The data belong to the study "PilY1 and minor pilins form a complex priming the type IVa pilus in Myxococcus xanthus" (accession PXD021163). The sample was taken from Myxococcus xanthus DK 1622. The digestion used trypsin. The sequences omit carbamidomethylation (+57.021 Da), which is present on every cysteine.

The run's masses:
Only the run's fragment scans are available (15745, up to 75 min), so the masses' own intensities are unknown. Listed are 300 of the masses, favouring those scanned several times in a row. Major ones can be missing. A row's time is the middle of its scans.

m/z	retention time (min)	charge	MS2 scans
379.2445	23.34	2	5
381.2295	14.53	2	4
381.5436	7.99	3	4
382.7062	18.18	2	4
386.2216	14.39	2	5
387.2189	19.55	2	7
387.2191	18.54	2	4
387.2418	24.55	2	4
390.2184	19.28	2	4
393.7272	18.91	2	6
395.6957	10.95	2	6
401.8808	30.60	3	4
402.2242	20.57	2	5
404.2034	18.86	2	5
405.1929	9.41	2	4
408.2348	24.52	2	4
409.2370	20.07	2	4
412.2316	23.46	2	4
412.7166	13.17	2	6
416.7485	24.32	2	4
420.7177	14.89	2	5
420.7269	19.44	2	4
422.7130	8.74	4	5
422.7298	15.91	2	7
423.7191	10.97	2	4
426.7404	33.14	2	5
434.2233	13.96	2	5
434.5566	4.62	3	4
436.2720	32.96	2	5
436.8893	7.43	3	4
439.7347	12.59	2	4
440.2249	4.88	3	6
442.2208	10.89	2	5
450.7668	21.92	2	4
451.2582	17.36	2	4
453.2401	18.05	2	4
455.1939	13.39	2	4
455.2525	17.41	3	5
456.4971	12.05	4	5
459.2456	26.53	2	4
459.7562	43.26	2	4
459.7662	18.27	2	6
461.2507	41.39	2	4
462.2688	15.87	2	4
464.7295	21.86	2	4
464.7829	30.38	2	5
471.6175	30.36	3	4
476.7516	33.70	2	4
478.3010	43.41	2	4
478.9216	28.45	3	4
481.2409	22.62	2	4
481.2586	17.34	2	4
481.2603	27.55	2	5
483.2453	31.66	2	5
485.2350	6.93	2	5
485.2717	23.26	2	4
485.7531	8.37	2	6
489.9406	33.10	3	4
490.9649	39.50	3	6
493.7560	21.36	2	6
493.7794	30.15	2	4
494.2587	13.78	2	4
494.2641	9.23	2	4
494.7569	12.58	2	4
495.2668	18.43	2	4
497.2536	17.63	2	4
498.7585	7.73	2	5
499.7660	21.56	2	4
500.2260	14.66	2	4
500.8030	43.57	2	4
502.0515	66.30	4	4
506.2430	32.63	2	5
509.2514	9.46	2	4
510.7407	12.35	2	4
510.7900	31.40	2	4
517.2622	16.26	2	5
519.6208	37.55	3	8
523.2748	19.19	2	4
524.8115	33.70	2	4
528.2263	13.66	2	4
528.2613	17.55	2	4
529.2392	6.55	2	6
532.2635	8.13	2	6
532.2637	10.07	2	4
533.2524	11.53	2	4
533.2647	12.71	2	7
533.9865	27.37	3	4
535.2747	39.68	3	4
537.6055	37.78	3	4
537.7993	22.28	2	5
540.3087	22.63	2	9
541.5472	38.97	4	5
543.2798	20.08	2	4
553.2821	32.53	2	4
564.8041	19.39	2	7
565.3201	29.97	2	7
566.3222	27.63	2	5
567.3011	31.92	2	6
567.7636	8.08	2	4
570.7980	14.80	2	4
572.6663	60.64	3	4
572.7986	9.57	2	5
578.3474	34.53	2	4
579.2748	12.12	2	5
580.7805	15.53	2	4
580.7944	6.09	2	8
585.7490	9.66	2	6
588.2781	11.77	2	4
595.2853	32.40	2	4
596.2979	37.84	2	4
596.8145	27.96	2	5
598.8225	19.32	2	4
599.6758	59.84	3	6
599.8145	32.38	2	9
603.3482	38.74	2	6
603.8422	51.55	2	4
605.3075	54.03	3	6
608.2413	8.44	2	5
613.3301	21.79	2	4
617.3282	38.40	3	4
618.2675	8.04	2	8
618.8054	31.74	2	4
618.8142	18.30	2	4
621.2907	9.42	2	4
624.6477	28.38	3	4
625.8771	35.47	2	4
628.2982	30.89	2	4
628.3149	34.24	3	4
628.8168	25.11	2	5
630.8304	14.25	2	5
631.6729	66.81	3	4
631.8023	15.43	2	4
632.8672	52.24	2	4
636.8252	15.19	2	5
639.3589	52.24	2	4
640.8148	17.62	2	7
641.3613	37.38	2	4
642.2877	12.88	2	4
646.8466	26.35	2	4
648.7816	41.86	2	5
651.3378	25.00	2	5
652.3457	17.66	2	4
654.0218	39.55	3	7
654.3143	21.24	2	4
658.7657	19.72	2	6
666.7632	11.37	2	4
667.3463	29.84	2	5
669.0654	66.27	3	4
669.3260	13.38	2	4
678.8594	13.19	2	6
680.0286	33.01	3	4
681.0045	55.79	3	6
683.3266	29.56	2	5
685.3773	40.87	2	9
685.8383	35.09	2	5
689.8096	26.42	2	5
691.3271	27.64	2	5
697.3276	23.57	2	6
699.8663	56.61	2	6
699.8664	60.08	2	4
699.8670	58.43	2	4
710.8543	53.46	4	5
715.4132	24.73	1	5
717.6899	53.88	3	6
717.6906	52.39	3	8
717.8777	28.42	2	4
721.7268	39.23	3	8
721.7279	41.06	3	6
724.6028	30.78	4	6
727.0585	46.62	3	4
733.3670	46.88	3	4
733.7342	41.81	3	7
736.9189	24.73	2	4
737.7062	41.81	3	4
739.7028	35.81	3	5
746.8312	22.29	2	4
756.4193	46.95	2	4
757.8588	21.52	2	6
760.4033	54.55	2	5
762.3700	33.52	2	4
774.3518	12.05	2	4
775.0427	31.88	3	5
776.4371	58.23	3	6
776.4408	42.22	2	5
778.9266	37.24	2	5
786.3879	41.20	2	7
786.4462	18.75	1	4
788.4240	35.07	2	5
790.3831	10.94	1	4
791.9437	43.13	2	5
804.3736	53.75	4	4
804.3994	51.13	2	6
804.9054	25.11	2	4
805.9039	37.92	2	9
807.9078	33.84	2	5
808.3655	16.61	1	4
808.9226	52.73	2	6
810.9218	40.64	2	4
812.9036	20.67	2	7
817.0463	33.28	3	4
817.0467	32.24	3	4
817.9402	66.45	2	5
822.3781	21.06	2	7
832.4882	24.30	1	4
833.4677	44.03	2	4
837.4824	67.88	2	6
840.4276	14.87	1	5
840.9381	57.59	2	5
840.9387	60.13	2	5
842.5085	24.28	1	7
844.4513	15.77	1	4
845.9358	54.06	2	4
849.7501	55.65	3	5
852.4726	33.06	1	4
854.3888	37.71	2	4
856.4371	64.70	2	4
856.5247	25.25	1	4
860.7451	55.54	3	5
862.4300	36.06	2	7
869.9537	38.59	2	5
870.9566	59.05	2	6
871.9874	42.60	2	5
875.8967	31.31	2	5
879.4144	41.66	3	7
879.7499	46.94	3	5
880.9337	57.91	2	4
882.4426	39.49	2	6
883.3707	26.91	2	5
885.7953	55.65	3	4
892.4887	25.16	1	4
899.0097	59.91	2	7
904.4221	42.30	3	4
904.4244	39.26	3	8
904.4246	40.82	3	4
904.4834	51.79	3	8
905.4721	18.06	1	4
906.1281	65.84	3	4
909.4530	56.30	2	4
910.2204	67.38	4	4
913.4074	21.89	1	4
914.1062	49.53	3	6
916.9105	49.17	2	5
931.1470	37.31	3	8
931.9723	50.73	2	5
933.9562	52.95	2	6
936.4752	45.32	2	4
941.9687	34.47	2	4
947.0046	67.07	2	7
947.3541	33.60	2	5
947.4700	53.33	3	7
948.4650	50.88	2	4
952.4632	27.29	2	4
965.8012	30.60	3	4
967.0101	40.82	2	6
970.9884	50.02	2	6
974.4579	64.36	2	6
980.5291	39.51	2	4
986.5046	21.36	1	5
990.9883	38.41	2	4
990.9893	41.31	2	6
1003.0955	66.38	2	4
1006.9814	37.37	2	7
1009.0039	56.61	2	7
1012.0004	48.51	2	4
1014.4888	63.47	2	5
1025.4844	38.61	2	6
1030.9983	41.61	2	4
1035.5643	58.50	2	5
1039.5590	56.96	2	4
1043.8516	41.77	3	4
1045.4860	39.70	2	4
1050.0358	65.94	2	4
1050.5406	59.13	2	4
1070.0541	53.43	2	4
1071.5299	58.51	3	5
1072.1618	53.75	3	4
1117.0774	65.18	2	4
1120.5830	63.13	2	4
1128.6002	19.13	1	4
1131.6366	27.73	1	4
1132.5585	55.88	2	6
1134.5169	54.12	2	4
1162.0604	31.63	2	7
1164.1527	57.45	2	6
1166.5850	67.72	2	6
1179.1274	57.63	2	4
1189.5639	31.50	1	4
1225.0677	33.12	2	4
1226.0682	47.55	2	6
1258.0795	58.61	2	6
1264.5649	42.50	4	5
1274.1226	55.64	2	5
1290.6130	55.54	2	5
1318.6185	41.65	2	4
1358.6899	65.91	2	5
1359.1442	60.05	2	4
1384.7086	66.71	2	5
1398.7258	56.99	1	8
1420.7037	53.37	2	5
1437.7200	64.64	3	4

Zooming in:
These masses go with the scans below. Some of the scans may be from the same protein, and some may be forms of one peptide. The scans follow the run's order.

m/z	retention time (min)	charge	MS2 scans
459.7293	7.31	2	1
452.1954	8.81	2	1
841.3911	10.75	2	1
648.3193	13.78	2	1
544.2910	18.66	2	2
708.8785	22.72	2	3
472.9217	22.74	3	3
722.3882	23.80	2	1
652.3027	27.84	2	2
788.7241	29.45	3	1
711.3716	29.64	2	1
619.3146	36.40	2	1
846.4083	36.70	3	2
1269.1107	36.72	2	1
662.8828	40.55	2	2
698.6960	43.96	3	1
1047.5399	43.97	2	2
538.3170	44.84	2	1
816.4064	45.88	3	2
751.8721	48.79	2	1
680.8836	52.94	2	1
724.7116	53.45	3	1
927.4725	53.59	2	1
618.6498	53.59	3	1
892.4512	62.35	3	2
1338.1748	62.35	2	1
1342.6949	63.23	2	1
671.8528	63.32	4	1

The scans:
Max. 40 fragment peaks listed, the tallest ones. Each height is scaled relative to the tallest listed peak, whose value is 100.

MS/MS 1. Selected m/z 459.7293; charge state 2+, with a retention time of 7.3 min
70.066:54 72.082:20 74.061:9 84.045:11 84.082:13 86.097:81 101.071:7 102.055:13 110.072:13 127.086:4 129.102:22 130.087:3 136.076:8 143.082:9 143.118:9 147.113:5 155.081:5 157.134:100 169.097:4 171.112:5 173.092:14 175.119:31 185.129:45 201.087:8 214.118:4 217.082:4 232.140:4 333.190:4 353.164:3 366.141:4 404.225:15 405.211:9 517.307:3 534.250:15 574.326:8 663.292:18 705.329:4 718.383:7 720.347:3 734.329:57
Explained peaks: 175.119 y1+ +R; 405.211 y3+ +TE; 534.250 y4+ +E; 663.292 y5+ +E; 734.329 y6+ +A; 185.129 b2+ +AL; 157.134 a2+; 74.061 T immonium; 84.045 E-H2O immonium; 86.097 L/I immonium; 102.055 E immonium
Peptide: ALAEETER - secure
Source protein: Patatin-like phospholipase family protein (MXAN_3780, Q1D5W1)
Likely interfering peptide: EAGSGLATGR (2+, m/z 459.74): 201.087 b2+; 232.140 y2+; 333.190 y3+; 404.225 y4+; 517.307 y5+; 574.326 y6+; 718.383 y8+

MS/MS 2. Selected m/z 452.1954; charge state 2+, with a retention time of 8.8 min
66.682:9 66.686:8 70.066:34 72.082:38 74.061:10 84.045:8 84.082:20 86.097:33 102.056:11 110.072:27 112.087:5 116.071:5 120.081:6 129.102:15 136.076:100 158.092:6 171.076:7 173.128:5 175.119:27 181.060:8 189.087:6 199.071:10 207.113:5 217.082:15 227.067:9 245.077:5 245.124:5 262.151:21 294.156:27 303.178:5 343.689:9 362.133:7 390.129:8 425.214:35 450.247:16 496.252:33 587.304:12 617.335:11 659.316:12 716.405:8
Explained peaks: 175.119 y1+ +R; 262.151 y2+ +S; 425.214 y3+ +Y; 496.252 y4+ +A; 659.316 y5+ +Y; 245.077 b2+ +ED; 158.092 y1-NH3+; 245.124 y2-NH3+; 227.067 b2-H2O+; 390.129 b3-H2O+; 102.056 a1+; 217.082 a2+; 84.045 E-H2O immonium; 112.087 R-NH3 immonium; 136.076 Y immonium
Peptide: EDYAYSR - secure
Source protein: Patatin-like phospholipase family protein (MXAN_3780, Q1D5W1)

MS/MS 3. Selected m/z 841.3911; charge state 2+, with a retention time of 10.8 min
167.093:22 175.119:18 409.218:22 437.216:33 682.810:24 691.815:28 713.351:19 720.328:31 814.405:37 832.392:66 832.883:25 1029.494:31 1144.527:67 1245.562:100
Explained peaks: 175.119 y1+ +R; 814.405 y7+; 1029.494 y9+ +NT; 1144.527 y10+ +D; 1245.562 y11+ +T; 691.815 y12++ +H; 720.328 y13++ +G; 437.216 b4+; 682.810 y12-H2O++; 409.218 a4+; 832.392 p-H2O++; 832.883 p-NH3++
Peptide: IEGHTDNTGPEELNR - secure
Source protein: OmpA domain protein (MXAN_6246, Q1CYZ8)

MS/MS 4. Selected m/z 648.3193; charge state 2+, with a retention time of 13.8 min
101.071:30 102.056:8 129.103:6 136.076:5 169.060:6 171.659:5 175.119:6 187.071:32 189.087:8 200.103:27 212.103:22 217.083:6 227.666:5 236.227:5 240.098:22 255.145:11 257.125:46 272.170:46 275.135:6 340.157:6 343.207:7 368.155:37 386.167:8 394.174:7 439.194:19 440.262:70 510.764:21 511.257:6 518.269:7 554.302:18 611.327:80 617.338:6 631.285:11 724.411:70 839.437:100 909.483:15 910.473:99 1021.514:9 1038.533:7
Explained peaks: 175.119 y1+ +R; 272.170 y2+ +P; 343.207 y3+ +A; 440.262 y4+ +P; 554.302 y5+ +N; 611.327 y6+ +G; 724.411 y7+ +L; 839.437 y8+ +D; 910.473 y9+ +A; 1038.533 y10+ +Q; 187.071 b2+ +EG; 386.167 b4+ +AQ; 255.145 y2-NH3+; 1021.514 y10-NH3+; 510.764 y10-H2O++; 511.257 y10-NH3++; 169.060 b2-H2O+; 240.098 b3-H2O+; 368.155 b4-H2O+; 439.194 b5-H2O+; 102.056 a1+; 200.103 internal AQ; 212.103 internal NP; 257.125 internal GAQ; 101.071 Q immonium
Peptide: EGAQADLGNPAPR - secure
Source protein: Patatin-like phospholipase family protein (MXAN_3780, Q1D5W1)

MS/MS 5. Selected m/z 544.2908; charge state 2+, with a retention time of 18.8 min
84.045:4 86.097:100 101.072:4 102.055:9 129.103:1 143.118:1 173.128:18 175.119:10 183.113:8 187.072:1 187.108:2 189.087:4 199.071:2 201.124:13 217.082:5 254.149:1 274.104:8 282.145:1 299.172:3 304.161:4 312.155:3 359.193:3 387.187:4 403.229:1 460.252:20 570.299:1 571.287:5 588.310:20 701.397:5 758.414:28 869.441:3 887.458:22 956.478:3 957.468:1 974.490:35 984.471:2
Explained peaks: 175.119 y1+ +R; 304.161 y2+ +E; 403.229 y3+ +V; 460.252 y4+ +G; 588.310 y5+ +Q; 701.397 y6+ +L; 758.414 y7+ +G; 887.458 y8+ +E; 974.490 y9+ +S; 201.124 b2+ +IS; 387.187 b4+ +EG; 570.299 y5-H2O+; 571.287 y5-NH3+; 869.441 y8-H2O+; 956.478 y9-H2O+; 957.468 y9-NH3+; 183.113 b2-H2O+; 312.155 b3-H2O+; 173.128 a2+; 359.193 a4+; 187.072 internal EG; 189.087 internal SE-CO; 199.071 internal SE-H2O; 217.082 internal SE; 274.104 internal SEG; 299.172 internal GLQ; 84.045 E-H2O immonium; 86.097 L/I immonium; 101.072 Q immonium; 102.055 E immonium
Peptide: ISEGLQGVER - secure
Source protein: glutathione transferase (MXAN_1427, Q1DCD9)

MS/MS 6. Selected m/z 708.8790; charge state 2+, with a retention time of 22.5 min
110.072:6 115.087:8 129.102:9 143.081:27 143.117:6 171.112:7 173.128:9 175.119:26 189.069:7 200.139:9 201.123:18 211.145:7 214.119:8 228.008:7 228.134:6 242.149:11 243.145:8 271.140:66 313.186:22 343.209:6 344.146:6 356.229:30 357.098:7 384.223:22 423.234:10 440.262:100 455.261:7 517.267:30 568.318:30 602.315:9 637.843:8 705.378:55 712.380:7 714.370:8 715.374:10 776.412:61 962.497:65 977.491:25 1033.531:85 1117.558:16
Explained peaks: 175.119 y1+ +R; 343.209 y3+ +PA; 440.262 y4+ +P; 568.318 y5+ +Q; 705.378 y6+ +H; 776.412 y7+ +A; 962.497 y8+ +W; 1033.531 y9+ +A; 517.267 y9++; 602.315 y11++ +GI; 637.843 y12++ +A; 143.081 b2+ +AA; 214.119 b3+ +A; 271.140 b4+ +G; 384.223 b5+ +I; 455.261 b6+ +A; 712.380 b8+ +WA; 977.491 b10+ +HQ; 423.234 y4-NH3+; 115.087 a2+; 243.145 a4+; 356.229 a5+; 143.117 internal GI-CO; 171.112 internal GI; 242.149 internal AGI; 313.186 internal AAGI; 110.072 H immonium
Peptide: AAAGIAWAHQPPAR - secure
Source protein: OmpA domain protein (MXAN_6246, Q1CYZ8)

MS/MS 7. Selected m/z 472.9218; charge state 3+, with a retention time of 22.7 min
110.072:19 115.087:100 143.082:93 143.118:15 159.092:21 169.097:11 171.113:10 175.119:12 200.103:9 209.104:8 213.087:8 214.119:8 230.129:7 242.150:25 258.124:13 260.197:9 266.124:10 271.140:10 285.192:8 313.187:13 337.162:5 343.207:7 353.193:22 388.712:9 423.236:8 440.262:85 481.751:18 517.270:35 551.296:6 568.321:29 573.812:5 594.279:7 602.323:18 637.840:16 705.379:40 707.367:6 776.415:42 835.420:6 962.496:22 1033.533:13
The same neutral mass as scan 6, at another charge and at about the same time. The peaks in common include that scan's y5+, y6+, y7+, y8+, y9+, y9++, y11++ and y12++.
Explained peaks: 175.119 y1+ +R; 343.207 y3+ +PA; 440.262 y4+ +P; 568.321 y5+ +Q; 705.379 y6+ +H; 353.193 y6++; 776.415 y7+ +A; 388.712 y7++; 962.496 y8+ +W; 481.751 y8++; 1033.533 y9+ +A; 517.270 y9++; 573.812 y10++ +I; 602.323 y11++ +G; 637.840 y12++ +A; 143.082 b2+ +AA; 214.119 b3+ +A; 271.140 b4+ +G; 423.236 y4-NH3+; 551.296 y5-NH3+; 115.087 a2+; 143.118 internal GI-CO; 169.097 internal PA; 171.113 internal GI; 200.103 internal AAG; 209.104 internal AH; 230.129 internal AW-CO; 242.150 internal AGI; 258.124 internal AW; 266.124 internal HQ; 313.187 internal AAGI; 337.162 internal AHQ; 110.072 H immonium; 159.092 W immonium
Peptide: AAAGIAWAHQPPAR - secure
Source protein: OmpA domain protein (MXAN_6246, Q1CYZ8)

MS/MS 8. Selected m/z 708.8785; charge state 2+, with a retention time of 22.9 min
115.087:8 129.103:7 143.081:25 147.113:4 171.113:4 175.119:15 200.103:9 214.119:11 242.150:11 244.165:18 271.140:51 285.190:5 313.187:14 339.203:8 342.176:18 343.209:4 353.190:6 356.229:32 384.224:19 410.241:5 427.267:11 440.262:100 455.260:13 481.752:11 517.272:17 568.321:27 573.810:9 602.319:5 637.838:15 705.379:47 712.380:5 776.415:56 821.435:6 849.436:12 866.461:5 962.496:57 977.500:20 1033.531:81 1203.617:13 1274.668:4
The same precursor as scan 6 and at about the same time. Shared peaks include that scan's y5+, y6+, y7+, y8+, y9+, y9++, y11++ and y12++.
Explained peaks: 175.119 y1+ +R; 343.209 y3+ +PA; 440.262 y4+ +P; 568.321 y5+ +Q; 705.379 y6+ +H; 776.415 y7+ +A; 962.496 y8+ +W; 481.752 y8++; 1033.531 y9+ +A; 517.272 y9++; 573.810 y10++ +I; 602.319 y11++ +G; 1274.668 y12+ +A; 637.838 y12++; 143.081 b2+ +AA; 214.119 b3+ +A; 271.140 b4+ +G; 384.224 b5+ +I; 455.260 b6+ +A; 712.380 b8+ +WA; 849.436 b9+ +H; 977.500 b10+ +Q; 115.087 a2+; 356.229 a5+; 427.267 a6+; 171.113 internal GI; 200.103 internal AAG; 242.150 internal AGI; 313.187 internal AAGI
Peptide: AAAGIAWAHQPPAR - secure
Source protein: OmpA domain protein (MXAN_6246, Q1CYZ8)

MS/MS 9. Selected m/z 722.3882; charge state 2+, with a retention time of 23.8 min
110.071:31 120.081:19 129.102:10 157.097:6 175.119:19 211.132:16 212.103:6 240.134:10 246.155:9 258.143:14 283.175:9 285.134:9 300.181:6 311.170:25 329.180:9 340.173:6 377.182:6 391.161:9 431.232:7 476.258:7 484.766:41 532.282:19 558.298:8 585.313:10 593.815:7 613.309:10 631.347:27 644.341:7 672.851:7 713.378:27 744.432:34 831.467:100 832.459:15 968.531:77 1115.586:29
Explained peaks: 175.119 y1+ +R; 431.232 y3+ +QQ; 532.282 y4+ +T; 631.347 y5+ +V; 744.432 y6+ +L; 831.467 y7+ +S; 968.531 y8+ +H; 484.766 y8++; 1115.586 y9+ +F; 558.298 y9++; 593.815 y10++ +A; 644.341 y11++ +T; 672.851 y12++ +G; 157.097 b2+ +VG; 258.143 b3+ +T; 329.180 b4+ +A; 476.258 b5+ +F; 613.309 b6+ +H; 585.313 y10-NH3++; 240.134 b3-H2O+; 311.170 b4-H2O+; 129.102 a2+; 713.378 p-H2O++; 285.134 internal FH; 377.182 internal GTAF; 110.071 H immonium; 120.081 F immonium
Peptide: VGTAFHSLVTQQR - secure
Source protein: Patatin-like phospholipase family protein (MXAN_3780, Q1D5W1)

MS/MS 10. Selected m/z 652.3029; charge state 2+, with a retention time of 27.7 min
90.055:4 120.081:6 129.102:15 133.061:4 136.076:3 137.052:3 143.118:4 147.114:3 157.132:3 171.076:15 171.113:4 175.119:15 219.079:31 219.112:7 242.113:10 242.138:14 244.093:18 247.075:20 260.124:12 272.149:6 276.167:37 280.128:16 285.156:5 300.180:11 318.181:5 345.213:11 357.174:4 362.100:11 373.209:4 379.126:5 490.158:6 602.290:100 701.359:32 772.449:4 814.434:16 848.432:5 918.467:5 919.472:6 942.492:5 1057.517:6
Explained peaks: 175.119 y1+ +R; 276.167 y2+ +T; 602.290 y5+ +PND; 701.359 y6+ +V; 814.434 y7+ +L; 942.492 y8+ +Q; 1057.517 y9+ +D; 247.075 b2+ +DM; 362.100 b3+ +D; 490.158 b4+ +Q; 219.079 a2+; 244.093 internal DQ; 357.174 internal DQL
Peptide: DMDQLVPNDTR - secure
Source protein: Patatin-like phospholipase family protein (MXAN_3780, Q1D5W1)

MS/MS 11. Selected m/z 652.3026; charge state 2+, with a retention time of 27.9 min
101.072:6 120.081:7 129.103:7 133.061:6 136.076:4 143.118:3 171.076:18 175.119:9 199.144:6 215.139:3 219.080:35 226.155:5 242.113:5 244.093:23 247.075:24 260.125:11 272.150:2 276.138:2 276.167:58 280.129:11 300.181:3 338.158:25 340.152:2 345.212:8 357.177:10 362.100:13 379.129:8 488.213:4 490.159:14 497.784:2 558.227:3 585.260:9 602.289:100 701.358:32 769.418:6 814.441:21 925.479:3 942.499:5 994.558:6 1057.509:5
Same precursor as scan 10 and at about the same time. Recurring here: scan 10's b3+, b4+, y1+, y2+, y5+, y6+, y7+ and y8+.
Explained peaks: 175.119 y1+ +R; 276.167 y2+ +T; 602.289 y5+ +PND; 701.358 y6+ +V; 814.441 y7+ +L; 942.499 y8+ +Q; 247.075 b2+ +DM; 362.100 b3+ +D; 490.159 b4+ +Q; 488.213 y4-NH3+; 585.260 y5-NH3+; 925.479 y8-NH3+; 219.080 a2+; 244.093 internal DQ; 357.177 internal DQL; 101.072 Q immonium
Peptide: DMDQLVPNDTR - secure
Source protein: Patatin-like phospholipase family protein (MXAN_3780, Q1D5W1)

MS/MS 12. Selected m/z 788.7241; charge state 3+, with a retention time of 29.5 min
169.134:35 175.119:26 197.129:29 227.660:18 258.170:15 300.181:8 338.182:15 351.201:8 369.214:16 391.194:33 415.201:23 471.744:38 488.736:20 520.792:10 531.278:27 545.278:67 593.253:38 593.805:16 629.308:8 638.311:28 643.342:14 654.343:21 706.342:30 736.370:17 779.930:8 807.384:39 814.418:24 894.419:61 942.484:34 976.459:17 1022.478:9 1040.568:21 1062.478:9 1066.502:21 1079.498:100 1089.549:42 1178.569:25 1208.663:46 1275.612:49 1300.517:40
Explained peaks: 175.119 y1+ +R; 391.194 y3+ +SE; 593.253 y5+ +SD; 706.342 y6+ +L; 807.384 y7+ +T; 894.419 y8+ +S; 1022.478 y9+ +Q; 1079.498 y10+ +G; 1178.569 y11+ +V; 1275.612 y12+ +P; 638.311 y12++; 814.418 b7+; 942.484 b8+ +Q; 471.744 b8++; 1089.549 b9+ +F; 545.278 b9++; 593.805 b10++ +P; 643.342 b11++ +V; 1062.478 y10-NH3+; 629.308 y12-H2O++; 169.134 internal PV-CO; 197.129 internal PV
Peptide: LPTEHHVQFPVGQSTLSDSER - secure
Source protein: OmpA domain protein (MXAN_6246, Q1CYZ8)

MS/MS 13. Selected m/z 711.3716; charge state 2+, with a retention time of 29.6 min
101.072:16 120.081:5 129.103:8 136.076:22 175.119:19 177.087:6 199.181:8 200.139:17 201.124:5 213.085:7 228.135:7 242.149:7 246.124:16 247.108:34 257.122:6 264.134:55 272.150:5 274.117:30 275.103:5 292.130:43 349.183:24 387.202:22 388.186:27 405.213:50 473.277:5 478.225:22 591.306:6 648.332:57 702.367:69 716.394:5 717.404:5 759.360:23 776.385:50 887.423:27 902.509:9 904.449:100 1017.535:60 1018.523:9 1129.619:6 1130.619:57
Explained peaks: 175.119 y1+ +R; 349.183 y3+ +SS; 478.225 y4+ +E; 591.306 y5+ +I; 648.332 y6+ +G; 776.385 y7+ +Q; 904.449 y8+ +Q; 1017.535 y9+ +I; 1130.619 y10+ +L; 292.130 b2+ +QY; 405.213 b3+ +L; 759.360 y7-NH3+; 887.423 y8-NH3+; 274.117 b2-H2O+; 275.103 b2-NH3+; 387.202 b3-H2O+; 388.186 b3-NH3+; 101.072 a1+; 264.134 a2+; 702.367 p-H2O++; 242.149 internal IQ; 136.076 Y immonium
Peptide: QYLIQQGIESSR - secure
Source protein: OmpA domain protein (MXAN_6246, Q1CYZ8)

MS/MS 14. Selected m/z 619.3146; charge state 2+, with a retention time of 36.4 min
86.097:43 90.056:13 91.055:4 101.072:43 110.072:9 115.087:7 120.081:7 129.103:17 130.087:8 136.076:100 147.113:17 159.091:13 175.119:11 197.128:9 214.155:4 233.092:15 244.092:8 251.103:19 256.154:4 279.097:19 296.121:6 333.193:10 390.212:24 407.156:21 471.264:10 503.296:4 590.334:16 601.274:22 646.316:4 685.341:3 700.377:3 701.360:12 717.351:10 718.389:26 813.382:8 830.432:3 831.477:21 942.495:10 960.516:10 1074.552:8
Explained peaks: 147.113 y1+ +K; 333.193 y2+ +W; 390.212 y3+ +G; 503.296 y4+ +L; 590.334 y5+ +S; 718.389 y6+ +Q; 831.477 y7+ +I; 1074.552 y9+ +DQ; 279.097 b2+ +YD; 407.156 b3+ +Q; 129.103 y1-H2O+; 130.087 y1-NH3+; 700.377 y6-H2O+; 701.360 y6-NH3+; 942.495 y8-NH3+; 471.264 y8-H2O++; 251.103 a2+; 244.092 internal DQ; 86.097 L/I immonium; 101.072 Q immonium; 136.076 Y immonium; 159.091 W immonium
Peptide: YDQIQSLGWK - secure
Source protein: NADH-quinone oxidoreductase subunit H (nuoH, Q1D8S9)

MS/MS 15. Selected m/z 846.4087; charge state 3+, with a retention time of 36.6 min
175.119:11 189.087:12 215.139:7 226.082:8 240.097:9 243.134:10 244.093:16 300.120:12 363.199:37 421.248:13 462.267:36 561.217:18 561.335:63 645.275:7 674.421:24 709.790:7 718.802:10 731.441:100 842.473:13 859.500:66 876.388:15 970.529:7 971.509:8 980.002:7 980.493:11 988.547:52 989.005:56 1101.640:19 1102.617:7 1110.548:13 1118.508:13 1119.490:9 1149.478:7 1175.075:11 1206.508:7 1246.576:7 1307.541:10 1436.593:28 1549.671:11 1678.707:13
Explained peaks: 175.119 y1+ +R; 363.199 y3+ +ST; 462.267 y4+ +V; 561.335 y5+ +V; 674.421 y6+ +I; 731.441 y7+ +G; 859.500 y8+ +Q; 988.547 y9+ +E; 1101.640 y10+ +L; 989.005 y18++; 1110.548 y20++ +NE; 1175.075 y21++ +E; 189.087 b2+ +ST; 561.217 b5+ +ENE; 1149.478 b10+; 1206.508 b11+ +G; 1307.541 b12+ +T; 1436.593 b13+ +E; 718.802 b13++; 1549.671 b14+ +L; 1678.707 b15+ +E; 842.473 y8-NH3+; 421.248 y8-H2O++; 970.529 y9-H2O+; 971.509 y9-NH3+; 980.002 y18-H2O++; 980.493 y18-NH3++; 300.120 b3-H2O+; 645.275 b12-H2O++; 709.790 b13-H2O++; 215.139 internal EL-CO; 226.082 internal EN-H2O; 243.134 internal EL; 244.093 internal EN
Peptide: STENEPGRDYGTELEQGIVVSTR - secure
Source protein: OmpA domain protein (MXAN_6246, Q1CYZ8)

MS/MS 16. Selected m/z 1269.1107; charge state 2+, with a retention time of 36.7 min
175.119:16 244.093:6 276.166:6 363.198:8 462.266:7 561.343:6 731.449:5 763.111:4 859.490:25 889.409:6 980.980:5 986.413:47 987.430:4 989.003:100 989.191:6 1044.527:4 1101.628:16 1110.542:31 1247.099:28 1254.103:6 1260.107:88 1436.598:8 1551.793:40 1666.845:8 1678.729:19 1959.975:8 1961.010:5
The same neutral mass as scan 15, in a different charge state and at about the same time. Shared peaks include that scan's y3+, y4+, y5+, y7+, y8+, y10+, y18++ and y20++.
Explained peaks: 175.119 y1+ +R; 276.166 y2+ +T; 363.198 y3+ +S; 462.266 y4+ +V; 561.343 y5+ +V; 731.449 y7+ +GI; 859.490 y8+ +Q; 1101.628 y10+ +LE; 1551.793 y14+; 1666.845 y15+ +D; 989.003 y18++ +PGR; 1110.542 y20++ +NE; 986.413 b9+; 1436.598 b13+; 1678.729 b15+ +LE; 1959.975 y18-NH3+; 1044.527 y19-H2O++; 1260.107 p-H2O++; 244.093 internal EN
Peptide: STENEPGRDYGTELEQGIVVSTR - secure
Source protein: OmpA domain protein (MXAN_6246, Q1CYZ8)

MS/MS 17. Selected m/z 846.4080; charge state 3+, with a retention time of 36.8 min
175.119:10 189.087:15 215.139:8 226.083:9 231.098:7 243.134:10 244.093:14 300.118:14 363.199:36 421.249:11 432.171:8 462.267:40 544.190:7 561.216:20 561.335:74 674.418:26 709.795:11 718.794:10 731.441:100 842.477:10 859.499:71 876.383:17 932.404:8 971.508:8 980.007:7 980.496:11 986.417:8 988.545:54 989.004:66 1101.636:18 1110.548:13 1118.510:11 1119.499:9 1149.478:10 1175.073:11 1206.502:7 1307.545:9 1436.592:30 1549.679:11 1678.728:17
Same precursor as scan 15 and at about the same time. The peaks in common include that scan's y5+, y6+, y7+, y8+, y9+, y18++, y20++ and y21++.
Explained peaks: 175.119 y1+ +R; 363.199 y3+ +ST; 462.267 y4+ +V; 561.335 y5+ +V; 674.418 y6+ +I; 731.441 y7+ +G; 859.499 y8+ +Q; 988.545 y9+ +E; 989.004 y18++; 1110.548 y20++ +NE; 1175.073 y21++ +E; 189.087 b2+ +ST; 432.171 b4+ +EN; 561.216 b5+ +E; 986.417 b9+; 1149.478 b10+ +Y; 1206.502 b11+ +G; 1307.545 b12+ +T; 1436.592 b13+ +E; 718.794 b13++; 1549.679 b14+ +L; 1678.728 b15+ +E; 932.404 b17++ +QG; 842.477 y8-NH3+; 421.249 y8-H2O++; 971.508 y9-NH3+; 980.007 y18-H2O++; 980.496 y18-NH3++; 300.118 b3-H2O+; 544.190 b5-NH3+; 709.795 b13-H2O++; 215.139 internal EL-CO; 226.083 internal EN-H2O; 231.098 internal TE; 243.134 internal EL; 244.093 internal EN
Peptide: STENEPGRDYGTELEQGIVVSTR - secure
Source protein: OmpA domain protein (MXAN_6246, Q1CYZ8)

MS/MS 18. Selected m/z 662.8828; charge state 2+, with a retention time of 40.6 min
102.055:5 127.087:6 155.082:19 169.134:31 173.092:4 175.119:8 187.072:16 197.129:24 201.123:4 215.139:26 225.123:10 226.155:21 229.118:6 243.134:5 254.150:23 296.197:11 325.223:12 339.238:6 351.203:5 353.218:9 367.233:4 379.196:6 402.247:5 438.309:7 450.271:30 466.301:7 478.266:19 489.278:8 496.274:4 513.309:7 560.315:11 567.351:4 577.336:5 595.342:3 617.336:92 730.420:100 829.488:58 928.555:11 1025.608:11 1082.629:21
Explained peaks: 175.119 y1+ +R; 402.247 y4+ +AGV; 489.278 y5+ +S; 560.315 y6+ +A; 617.336 y7+ +G; 730.420 y8+ +L; 829.488 y9+ +V; 928.555 y10+ +V; 1025.608 y11+ +P; 513.309 y11++; 1082.629 y12+ +G; 243.134 b2+ +EL; 496.274 b5+ +GPV; 595.342 b6+ +V; 225.123 b2-H2O+; 379.196 b4-H2O+; 478.266 b5-H2O+; 577.336 b6-H2O+; 102.055 a1+; 215.139 a2+; 567.351 a6+; 127.087 internal GP-CO; 155.082 internal GP; 169.134 internal PV-CO; 197.129 internal PV; 254.150 internal GPV; 296.197 internal PVV; 353.218 internal GPVV; 367.233 internal LGPV; 466.301 internal PVVLG
Peptide: ELGPVVLGASAGVR - secure
Source protein: OmpA domain protein (MXAN_6246, Q1CYZ8)

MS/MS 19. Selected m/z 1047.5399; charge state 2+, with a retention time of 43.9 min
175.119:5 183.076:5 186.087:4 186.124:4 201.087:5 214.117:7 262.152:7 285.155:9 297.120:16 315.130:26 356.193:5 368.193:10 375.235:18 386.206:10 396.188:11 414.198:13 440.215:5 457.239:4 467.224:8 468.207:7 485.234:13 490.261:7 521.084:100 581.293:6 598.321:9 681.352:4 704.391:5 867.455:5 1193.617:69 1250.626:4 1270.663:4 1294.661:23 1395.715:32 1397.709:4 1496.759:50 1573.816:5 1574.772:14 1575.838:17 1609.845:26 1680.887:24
Explained peaks: 175.119 y1+ +R; 262.152 y2+ +S; 375.235 y3+ +I; 490.261 y4+ +D; 704.391 y6+ +TI; 867.455 y7+ +Y; 1193.617 y10+ +PTQ; 1294.661 y11+ +T; 1395.715 y12+ +T; 1496.759 y13+ +T; 1609.845 y14+ +L; 1680.887 y15+ +A; 201.087 b2+ +EA; 315.130 b3+ +N; 414.198 b4+ +V; 485.234 b5+ +A; 598.321 b6+ +L; 183.076 b2-H2O+; 297.120 b3-H2O+; 396.188 b4-H2O+; 467.224 b5-H2O+; 468.207 b5-NH3+; 581.293 b6-NH3+; 681.352 b7-H2O+; 386.206 a4+; 457.239 a5+; 186.087 internal AN; 186.124 internal NV-CO; 214.117 internal NV; 285.155 internal ANV; 356.193 internal ANVA
Peptide: EANVALTTTPTQYTIDISR - secure
Source protein: Conserved domain protein (MXAN_6548, Q1CY53)

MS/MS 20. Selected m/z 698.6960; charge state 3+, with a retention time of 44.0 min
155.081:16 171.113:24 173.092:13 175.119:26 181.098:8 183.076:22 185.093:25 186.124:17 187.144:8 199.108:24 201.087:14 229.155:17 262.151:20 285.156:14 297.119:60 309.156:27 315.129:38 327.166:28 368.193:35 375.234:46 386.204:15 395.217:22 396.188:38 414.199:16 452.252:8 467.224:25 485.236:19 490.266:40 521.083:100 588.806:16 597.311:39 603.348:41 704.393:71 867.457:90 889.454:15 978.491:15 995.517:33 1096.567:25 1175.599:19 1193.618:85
Same neutral mass as scan 19, at another charge and at about the same time. Shared peaks include scan 19's b5+, y1+, y2+, y3+, y4+, y6+, y7+ and y10+.
Explained peaks: 175.119 y1+ +R; 262.151 y2+ +S; 375.234 y3+ +I; 490.266 y4+ +D; 603.348 y5+ +I; 704.393 y6+ +T; 867.457 y7+ +Y; 995.517 y8+ +Q; 1096.567 y9+ +T; 1193.618 y10+ +P; 597.311 y10++; 201.087 b2+ +EA; 315.129 b3+ +N; 414.199 b4+ +V; 485.236 b5+ +A; 978.491 y8-NH3+; 1175.599 y10-H2O+; 588.806 y10-NH3++; 183.076 b2-H2O+; 297.119 b3-H2O+; 396.188 b4-H2O+; 467.224 b5-H2O+; 173.092 a2+; 386.204 a4+; 171.113 internal VA; 181.098 internal TP-H2O; 199.108 internal TP; 285.156 internal ANV; 309.156 internal PTQ-H2O; 327.166 internal PTQ
Peptide: EANVALTTTPTQYTIDISR - secure
Source protein: Conserved domain protein (MXAN_6548, Q1CY53)

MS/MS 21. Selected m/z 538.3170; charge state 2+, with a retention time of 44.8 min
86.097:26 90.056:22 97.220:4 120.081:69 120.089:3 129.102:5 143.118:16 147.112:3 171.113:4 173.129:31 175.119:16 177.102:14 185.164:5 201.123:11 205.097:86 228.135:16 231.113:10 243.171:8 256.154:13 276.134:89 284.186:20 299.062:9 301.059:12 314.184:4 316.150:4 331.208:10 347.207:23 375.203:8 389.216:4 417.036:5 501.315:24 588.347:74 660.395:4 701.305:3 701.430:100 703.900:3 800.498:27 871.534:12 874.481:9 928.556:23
Explained peaks: 175.119 y1+ +R; 331.208 y3+ +GV; 501.315 y5+ +GL; 588.347 y6+ +S; 701.430 y7+ +L; 800.498 y8+ +V; 871.534 y9+ +A; 928.556 y10+ +G; 205.097 b2+ +FG; 276.134 b3+ +A; 375.203 b4+ +V; 314.184 y3-NH3+; 177.102 a2+; 347.207 a4+; 143.118 internal AV-CO; 171.113 internal AV; 173.129 internal LS-CO; 201.123 internal LS; 228.135 internal GAV; 86.097 L/I immonium; 120.081 F immonium
Peptide: FGAVLSGLGVR - secure
Source protein: Patatin-like phospholipase family protein (MXAN_3780, Q1D5W1)

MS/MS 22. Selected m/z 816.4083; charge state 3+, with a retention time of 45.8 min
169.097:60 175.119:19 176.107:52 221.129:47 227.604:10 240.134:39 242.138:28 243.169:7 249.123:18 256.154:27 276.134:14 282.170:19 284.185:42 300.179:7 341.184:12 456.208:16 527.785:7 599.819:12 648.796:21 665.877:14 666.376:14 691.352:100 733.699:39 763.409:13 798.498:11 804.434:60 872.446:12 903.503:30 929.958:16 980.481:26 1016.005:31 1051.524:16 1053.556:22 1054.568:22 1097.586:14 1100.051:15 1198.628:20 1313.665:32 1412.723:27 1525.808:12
Explained peaks: 175.119 y1+ +R; 691.352 y6+; 804.434 y7+ +L; 903.503 y8+ +V; 1097.586 y10+ +GH; 1198.628 y11+ +T; 599.819 y11++; 1313.665 y12+ +D; 1412.723 y13+ +V; 1525.808 y14+ +L; 763.409 y14++; 872.446 y16++ +SM; 929.958 y17++ +D; 980.481 y18++ +T; 1016.005 y19++ +A; 1051.524 y20++ +A; 1100.051 y21++ +P; 733.699 y21+++; 249.123 b2+ +FT; 221.129 a2+; 169.097 internal PA; 240.134 internal PAA; 341.184 internal TPAA; 456.208 internal PAATD
Peptide: FTPAATDSMLVDTGHVLPQGAYR - secure
Source protein: OmpA domain protein (MXAN_6246, Q1CYZ8)

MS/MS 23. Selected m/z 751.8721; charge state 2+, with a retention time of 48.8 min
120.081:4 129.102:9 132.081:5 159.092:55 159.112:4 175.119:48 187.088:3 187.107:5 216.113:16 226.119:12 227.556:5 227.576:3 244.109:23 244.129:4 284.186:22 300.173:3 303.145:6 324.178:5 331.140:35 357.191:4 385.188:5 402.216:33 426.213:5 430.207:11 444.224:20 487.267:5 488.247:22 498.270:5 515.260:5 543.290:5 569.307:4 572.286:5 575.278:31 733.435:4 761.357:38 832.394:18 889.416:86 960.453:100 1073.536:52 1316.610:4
Explained peaks: 175.119 y1+ +R; 488.247 y4+ +PTD; 575.278 y5+ +S; 761.357 y6+ +W; 832.394 y7+ +A; 889.416 y8+ +G; 960.453 y9+ +A; 1073.536 y10+ +L; 187.107 b2+ +VS; 244.129 b3+ +G; 430.207 b4+ +W; 543.290 b5+ +L; 226.119 b3-H2O+; 159.112 a2+; 402.216 a4+; 216.113 internal GW-CO; 244.109 internal GW; 300.173 internal WL; 331.140 internal SGW; 357.191 internal GWL; 444.224 internal SGWL; 159.092 W immonium
Peptide: VSGWLAGAWSPTDR - secure
Source protein: OmpA domain protein (MXAN_6246, Q1CYZ8)

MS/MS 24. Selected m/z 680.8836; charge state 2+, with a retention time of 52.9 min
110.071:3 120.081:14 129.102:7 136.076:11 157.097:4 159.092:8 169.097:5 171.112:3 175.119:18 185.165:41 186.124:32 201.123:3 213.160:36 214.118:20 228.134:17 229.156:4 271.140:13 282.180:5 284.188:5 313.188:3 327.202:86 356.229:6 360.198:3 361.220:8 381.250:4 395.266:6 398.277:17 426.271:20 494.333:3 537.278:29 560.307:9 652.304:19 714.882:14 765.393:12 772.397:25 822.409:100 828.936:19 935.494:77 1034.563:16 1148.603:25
Explained peaks: 175.119 y1+ +R; 537.278 y5+; 652.304 y6+ +D; 765.393 y7+ +I; 822.409 y8+ +G; 935.494 y9+ +L; 1034.563 y10+ +V; 1148.603 y11+ +N; 213.160 b2+ +VL; 327.202 b3+ +N; 426.271 b4+ +V; 185.165 a2+; 398.277 a4+; 171.112 internal LG; 186.124 internal NV-CO; 214.118 internal NV; 228.134 internal LN; 120.081 F immonium
Peptide: VLNVLGIDSAGFR - secure
Source protein: Patatin-like phospholipase family protein (MXAN_3780, Q1D5W1)

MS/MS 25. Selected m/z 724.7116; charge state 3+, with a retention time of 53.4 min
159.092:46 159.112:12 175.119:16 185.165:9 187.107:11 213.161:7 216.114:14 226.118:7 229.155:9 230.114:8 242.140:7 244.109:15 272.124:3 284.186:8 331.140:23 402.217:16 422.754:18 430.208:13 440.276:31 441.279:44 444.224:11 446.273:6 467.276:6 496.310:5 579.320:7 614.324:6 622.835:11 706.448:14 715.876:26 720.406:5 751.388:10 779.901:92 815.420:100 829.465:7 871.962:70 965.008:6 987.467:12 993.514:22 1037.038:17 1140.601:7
Against scan 23, this peptide measures about 669.38 Da heavier. Shared peaks include scan 23's b2+, b4+ and y1+.
Explained peaks: 175.119 y1+ +R; 446.273 y4+ +LSA; 422.754 y7++ +RLE; 579.320 y10++ +PTD; 622.835 y11++ +S; 715.876 y12++ +W; 751.388 y13++ +A; 779.901 y14++ +G; 815.420 y15++ +A; 871.962 y16++ +L; 965.008 y17++ +W; 993.514 y18++ +G; 1037.038 y19++ +S; 187.107 b2+ +VS; 430.208 b4+ +GW; 614.324 b6+ +LA; 1140.601 y10-NH3+; 226.118 b3-H2O+; 159.112 a2+; 402.217 a4+; 216.114 internal GW-CO; 244.109 internal GW; 331.140 internal SGW; 444.224 internal SGWL; 159.092 W immonium
Peptide: VSGWLAGAWSPTDRLELSAR - secure
Source protein: OmpA domain protein (MXAN_6246, Q1CYZ8)

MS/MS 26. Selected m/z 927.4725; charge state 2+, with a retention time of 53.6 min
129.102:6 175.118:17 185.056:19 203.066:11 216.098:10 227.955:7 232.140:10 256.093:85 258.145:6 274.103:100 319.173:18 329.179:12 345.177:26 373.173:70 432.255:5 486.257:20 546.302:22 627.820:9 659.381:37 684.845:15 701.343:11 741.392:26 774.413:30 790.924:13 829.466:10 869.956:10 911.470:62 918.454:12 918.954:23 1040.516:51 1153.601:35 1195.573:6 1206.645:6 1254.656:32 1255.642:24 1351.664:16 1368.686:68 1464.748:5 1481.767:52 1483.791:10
Explained peaks: 175.118 y1+ +R; 232.140 y2+ +G; 319.173 y3+ +S; 432.255 y4+ +L; 546.302 y5+ +N; 659.381 y6+ +I; 774.413 y7+ +D; 911.470 y8+ +H; 1040.516 y9+ +E; 1153.601 y10+ +L; 1254.656 y11+ +T; 627.820 y11++; 1368.686 y12+ +N; 684.845 y12++; 1481.767 y13+ +L; 741.392 y13++; 790.924 y14++ +V; 869.956 y16++ +SA; 203.066 b2+ +DS; 274.103 b3+ +A; 373.173 b4+ +V; 486.257 b5+ +L; 701.343 b7+ +NT; 1195.573 b11+; 1351.664 y12-NH3+; 1464.748 y13-NH3+; 185.056 b2-H2O+; 256.093 b3-H2O+; 345.177 a4+; 918.454 p-H2O++; 918.954 p-NH3++; 216.098 internal NT; 258.145 internal SAV
Peptide: DSAVLNTLEHDINLSGR - secure
Source protein: Patatin-like phospholipase family protein (MXAN_3780, Q1D5W1)

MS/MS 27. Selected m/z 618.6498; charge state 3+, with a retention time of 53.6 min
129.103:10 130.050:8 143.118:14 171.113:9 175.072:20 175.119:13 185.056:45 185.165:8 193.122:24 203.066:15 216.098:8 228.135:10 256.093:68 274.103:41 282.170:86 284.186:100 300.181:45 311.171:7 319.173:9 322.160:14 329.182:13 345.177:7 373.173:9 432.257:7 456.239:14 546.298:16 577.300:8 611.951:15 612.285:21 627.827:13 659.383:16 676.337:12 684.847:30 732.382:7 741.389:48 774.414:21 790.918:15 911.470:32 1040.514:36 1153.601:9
The same neutral mass as scan 26, at another charge and at about the same time. Shared peaks include scan 26's y7+, y8+, y9+, y10+, y11++, y12++, y13++ and y14++.
Explained peaks: 175.119 y1+ +R; 319.173 y3+ +SG; 432.257 y4+ +L; 546.298 y5+ +N; 659.383 y6+ +I; 774.414 y7+ +D; 911.470 y8+ +H; 456.239 y8++; 1040.514 y9+ +E; 1153.601 y10+ +L; 577.300 y10++; 627.827 y11++ +T; 684.847 y12++ +N; 741.389 y13++ +L; 790.918 y14++ +V; 203.066 b2+ +DS; 274.103 b3+ +A; 373.173 b4+ +V; 676.337 y12-NH3++; 732.382 y13-H2O++; 185.056 b2-H2O+; 256.093 b3-H2O+; 175.072 a2+; 345.177 a4+; 143.118 internal AV-CO; 171.113 internal AV; 216.098 internal NT; 228.135 internal LN; 311.171 internal LNT-H2O; 329.182 internal LNT
Peptide: DSAVLNTLEHDINLSGR - secure
Source protein: Patatin-like phospholipase family protein (MXAN_3780, Q1D5W1)

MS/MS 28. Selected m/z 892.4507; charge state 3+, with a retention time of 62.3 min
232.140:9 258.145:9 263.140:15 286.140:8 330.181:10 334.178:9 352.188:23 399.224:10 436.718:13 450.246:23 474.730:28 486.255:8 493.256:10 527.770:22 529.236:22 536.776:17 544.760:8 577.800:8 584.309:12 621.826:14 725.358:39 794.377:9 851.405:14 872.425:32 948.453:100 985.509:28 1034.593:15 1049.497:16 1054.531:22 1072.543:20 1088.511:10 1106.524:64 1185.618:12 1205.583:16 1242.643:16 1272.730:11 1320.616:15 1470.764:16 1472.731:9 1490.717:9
Explained peaks: 232.140 y2+ +GR; 450.246 y4+ +AF; 794.377 y8+; 851.405 y9+ +G; 948.453 y10+ +P; 474.730 y10++; 1049.497 y11+ +T; 1106.524 y12+ +G; 1205.583 y13+ +V; 1320.616 y14+ +D; 1490.717 y16+ +GL; 529.236 b5+; 725.358 b7+ +PV; 872.425 b8+ +F; 436.718 b8++; 985.509 b9+ +L; 493.256 b9++; 1072.543 b10+ +S; 536.776 b10++; 1185.618 b11+ +L; 1242.643 b12+ +G; 621.826 b12++; 1470.764 b14+ +LD; 1088.511 y12-H2O+; 544.760 y12-H2O++; 1472.731 y16-H2O+; 1054.531 b10-H2O+; 527.770 b10-H2O++; 584.309 b11-H2O++; 258.145 internal SLG; 286.140 internal GLD; 399.224 internal LGLD
Peptide: REDGAPVFLSLGLDVGTPGGTADAFGR - secure
Source protein: OmpA domain protein (MXAN_6246, Q1CYZ8)

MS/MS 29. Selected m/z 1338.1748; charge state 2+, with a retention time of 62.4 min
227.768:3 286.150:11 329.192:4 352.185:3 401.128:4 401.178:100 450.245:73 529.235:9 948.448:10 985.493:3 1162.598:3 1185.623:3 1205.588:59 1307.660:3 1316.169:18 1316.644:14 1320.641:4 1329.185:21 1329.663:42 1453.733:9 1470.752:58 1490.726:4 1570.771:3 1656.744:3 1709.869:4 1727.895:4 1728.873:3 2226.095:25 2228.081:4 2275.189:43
The same neutral mass as scan 28, at another charge and at about the same time. The peaks in common include that scan's b5+, b11+, b14+, y4+, y10+, y13+ and y16+.
Explained peaks: 450.245 y4+; 948.448 y10+; 1205.588 y13+ +VGT; 1490.726 y16+ +GLD; 2275.189 y24+; 286.150 b2+ +RE; 401.178 b3+ +D; 529.235 b5+ +GA; 1185.623 b11+; 1470.752 b14+ +GLD; 1727.895 b17+ +VGT; 2226.095 b23+; 1453.733 b14-NH3+; 1709.869 b17-H2O+; 1329.663 p-NH3++
Peptide: REDGAPVFLSLGLDVGTPGGTADAFGR - probable
Source protein: OmpA domain protein (MXAN_6246, Q1CYZ8)

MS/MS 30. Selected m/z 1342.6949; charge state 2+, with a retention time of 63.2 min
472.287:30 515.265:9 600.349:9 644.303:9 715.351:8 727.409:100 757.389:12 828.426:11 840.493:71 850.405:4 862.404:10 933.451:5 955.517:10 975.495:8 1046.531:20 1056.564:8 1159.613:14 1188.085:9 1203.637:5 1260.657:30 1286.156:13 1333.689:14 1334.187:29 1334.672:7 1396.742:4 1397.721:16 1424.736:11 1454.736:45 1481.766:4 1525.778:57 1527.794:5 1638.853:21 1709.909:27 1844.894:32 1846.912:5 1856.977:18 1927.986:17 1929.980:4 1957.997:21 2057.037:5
Explained peaks: 472.287 y4+; 727.409 y7+ +PGT; 840.493 y8+ +I; 955.517 y9+ +D; 1056.564 y10+ +T; 1203.637 y11+ +F; 1260.657 y12+ +G; 1397.721 y13+ +H; 1454.736 y14+ +G; 1525.778 y15+ +A; 1638.853 y16+ +I; 1709.909 y17+ +A; 1856.977 y18+ +F; 1927.986 y19+ +A; 2057.037 y20+ +E; 1188.085 y24++; 1286.156 y26++ +PV; 757.389 b8+; 828.426 b9+ +A; 975.495 b10+ +F; 1046.531 b11+ +A; 1159.613 b12+ +I; 1424.736 b15+ +AGH; 1481.766 b16+ +G; 1844.894 b19+ +FTD; 1957.997 b20+ +I; 1396.742 a15+; 1929.980 a20+; 1333.689 p-H2O++; 1334.187 p-NH3++; 515.265 internal PVGGGF
Peptide: LPVGGGFEAFAIAGHGFTDIPGTPSIR - secure
Source protein: OmpA domain protein (MXAN_6246, Q1CYZ8)

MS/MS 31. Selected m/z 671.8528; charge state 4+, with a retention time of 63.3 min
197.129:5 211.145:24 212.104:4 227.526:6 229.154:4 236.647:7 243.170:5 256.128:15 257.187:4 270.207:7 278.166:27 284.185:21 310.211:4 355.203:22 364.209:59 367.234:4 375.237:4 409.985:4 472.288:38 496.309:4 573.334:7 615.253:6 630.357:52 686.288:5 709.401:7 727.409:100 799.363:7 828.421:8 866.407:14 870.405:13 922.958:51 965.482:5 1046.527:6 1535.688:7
Same neutral mass as scan 30, in a different charge state and at about the same time. The peaks in common include that scan's b9+, b11+, y4+ and y7+.
Explained peaks: 375.237 y3+ +SIR; 472.288 y4+ +P; 236.647 y4++; 573.334 y5+ +T; 630.357 y6+ +G; 727.409 y7+ +P; 364.209 y7++; 211.145 b2+ +LP; 310.211 b3+ +V; 367.234 b4+ +G; 828.421 b9+; 1046.527 b11+ +FA; 922.958 b19++; 278.166 y5-H2O++; 709.401 y7-H2O+; 355.203 y7-H2O++; 197.129 internal PV; 256.128 internal PGT
Peptide: LPVGGGFEAFAIAGHGFTDIPGTPSIR - probable
Source protein: OmpA domain protein (MXAN_6246, Q1CYZ8)

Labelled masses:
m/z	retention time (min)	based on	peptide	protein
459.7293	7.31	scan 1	ALAEETER	Patatin-like phospholipase family protein (Q1D5W1)
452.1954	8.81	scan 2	EDYAYSR	Patatin-like phospholipase family protein (Q1D5W1)
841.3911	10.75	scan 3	IEGHTDNTGPEELNR	OmpA domain protein (Q1CYZ8)
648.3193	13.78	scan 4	EGAQADLGNPAPR	Patatin-like phospholipase family protein (Q1D5W1)
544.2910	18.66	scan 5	ISEGLQGVER	glutathione transferase (Q1DCD9)
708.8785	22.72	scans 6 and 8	AAAGIAWAHQPPAR	OmpA domain protein (Q1CYZ8)
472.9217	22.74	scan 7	AAAGIAWAHQPPAR	OmpA domain protein (Q1CYZ8)
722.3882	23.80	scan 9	VGTAFHSLVTQQR	Patatin-like phospholipase family protein (Q1D5W1)
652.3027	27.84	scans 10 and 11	DMDQLVPNDTR	Patatin-like phospholipase family protein (Q1D5W1)
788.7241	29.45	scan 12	LPTEHHVQFPVGQSTLSDSER	OmpA domain protein (Q1CYZ8)
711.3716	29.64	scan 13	QYLIQQGIESSR	OmpA domain protein (Q1CYZ8)
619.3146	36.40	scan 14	YDQIQSLGWK	nuoH
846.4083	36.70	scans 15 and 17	STENEPGRDYGTELEQGIVVSTR	OmpA domain protein (Q1CYZ8)
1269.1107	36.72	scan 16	STENEPGRDYGTELEQGIVVSTR	OmpA domain protein (Q1CYZ8)
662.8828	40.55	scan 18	ELGPVVLGASAGVR	OmpA domain protein (Q1CYZ8)
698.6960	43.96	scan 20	EANVALTTTPTQYTIDISR	Conserved domain protein (Q1CY53)
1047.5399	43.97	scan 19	EANVALTTTPTQYTIDISR	Conserved domain protein (Q1CY53)
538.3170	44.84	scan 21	FGAVLSGLGVR	Patatin-like phospholipase family protein (Q1D5W1)
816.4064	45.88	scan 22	FTPAATDSMLVDTGHVLPQGAYR	OmpA domain protein (Q1CYZ8)
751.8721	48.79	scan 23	VSGWLAGAWSPTDR	OmpA domain protein (Q1CYZ8)
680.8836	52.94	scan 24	VLNVLGIDSAGFR	Patatin-like phospholipase family protein (Q1D5W1)
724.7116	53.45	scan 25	VSGWLAGAWSPTDRLELSAR	OmpA domain protein (Q1CYZ8)
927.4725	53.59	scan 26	DSAVLNTLEHDINLSGR	Patatin-like phospholipase family protein (Q1D5W1)
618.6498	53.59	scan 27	DSAVLNTLEHDINLSGR	Patatin-like phospholipase family protein (Q1D5W1)
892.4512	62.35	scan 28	REDGAPVFLSLGLDVGTPGGTADAFGR	OmpA domain protein (Q1CYZ8)
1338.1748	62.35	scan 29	REDGAPVFLSLGLDVGTPGGTADAFGR	OmpA domain protein (Q1CYZ8)
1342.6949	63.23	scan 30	LPVGGGFEAFAIAGHGFTDIPGTPSIR	OmpA domain protein (Q1CYZ8)
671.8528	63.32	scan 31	LPVGGGFEAFAIAGHGFTDIPGTPSIR	OmpA domain protein (Q1CYZ8)

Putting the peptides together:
- Scans 1, 2, 4, 9, 10, 11, 21, 24, 26 and 27: 8 peptides of Patatin-like phospholipase family protein (MXAN_3780, Q1D5W1). These scans cover residues 142-149, 183-195, 499-515, 586-598, 673-685, 739-745 and 750-771 of its 881 residues.
- Scans 3, 6, 7, 8, 12, 13, 15, 16, 17, 18, 22, 23, 25, 28, 29, 30 and 31: 11 peptides of OmpA domain protein (MXAN_6246, Q1CYZ8). These scans cover residues 51-73, 102-121, 161-187, 205-218, 221-243, 274-314, 425-445, 465-479 and 491-502 of its 538 residues.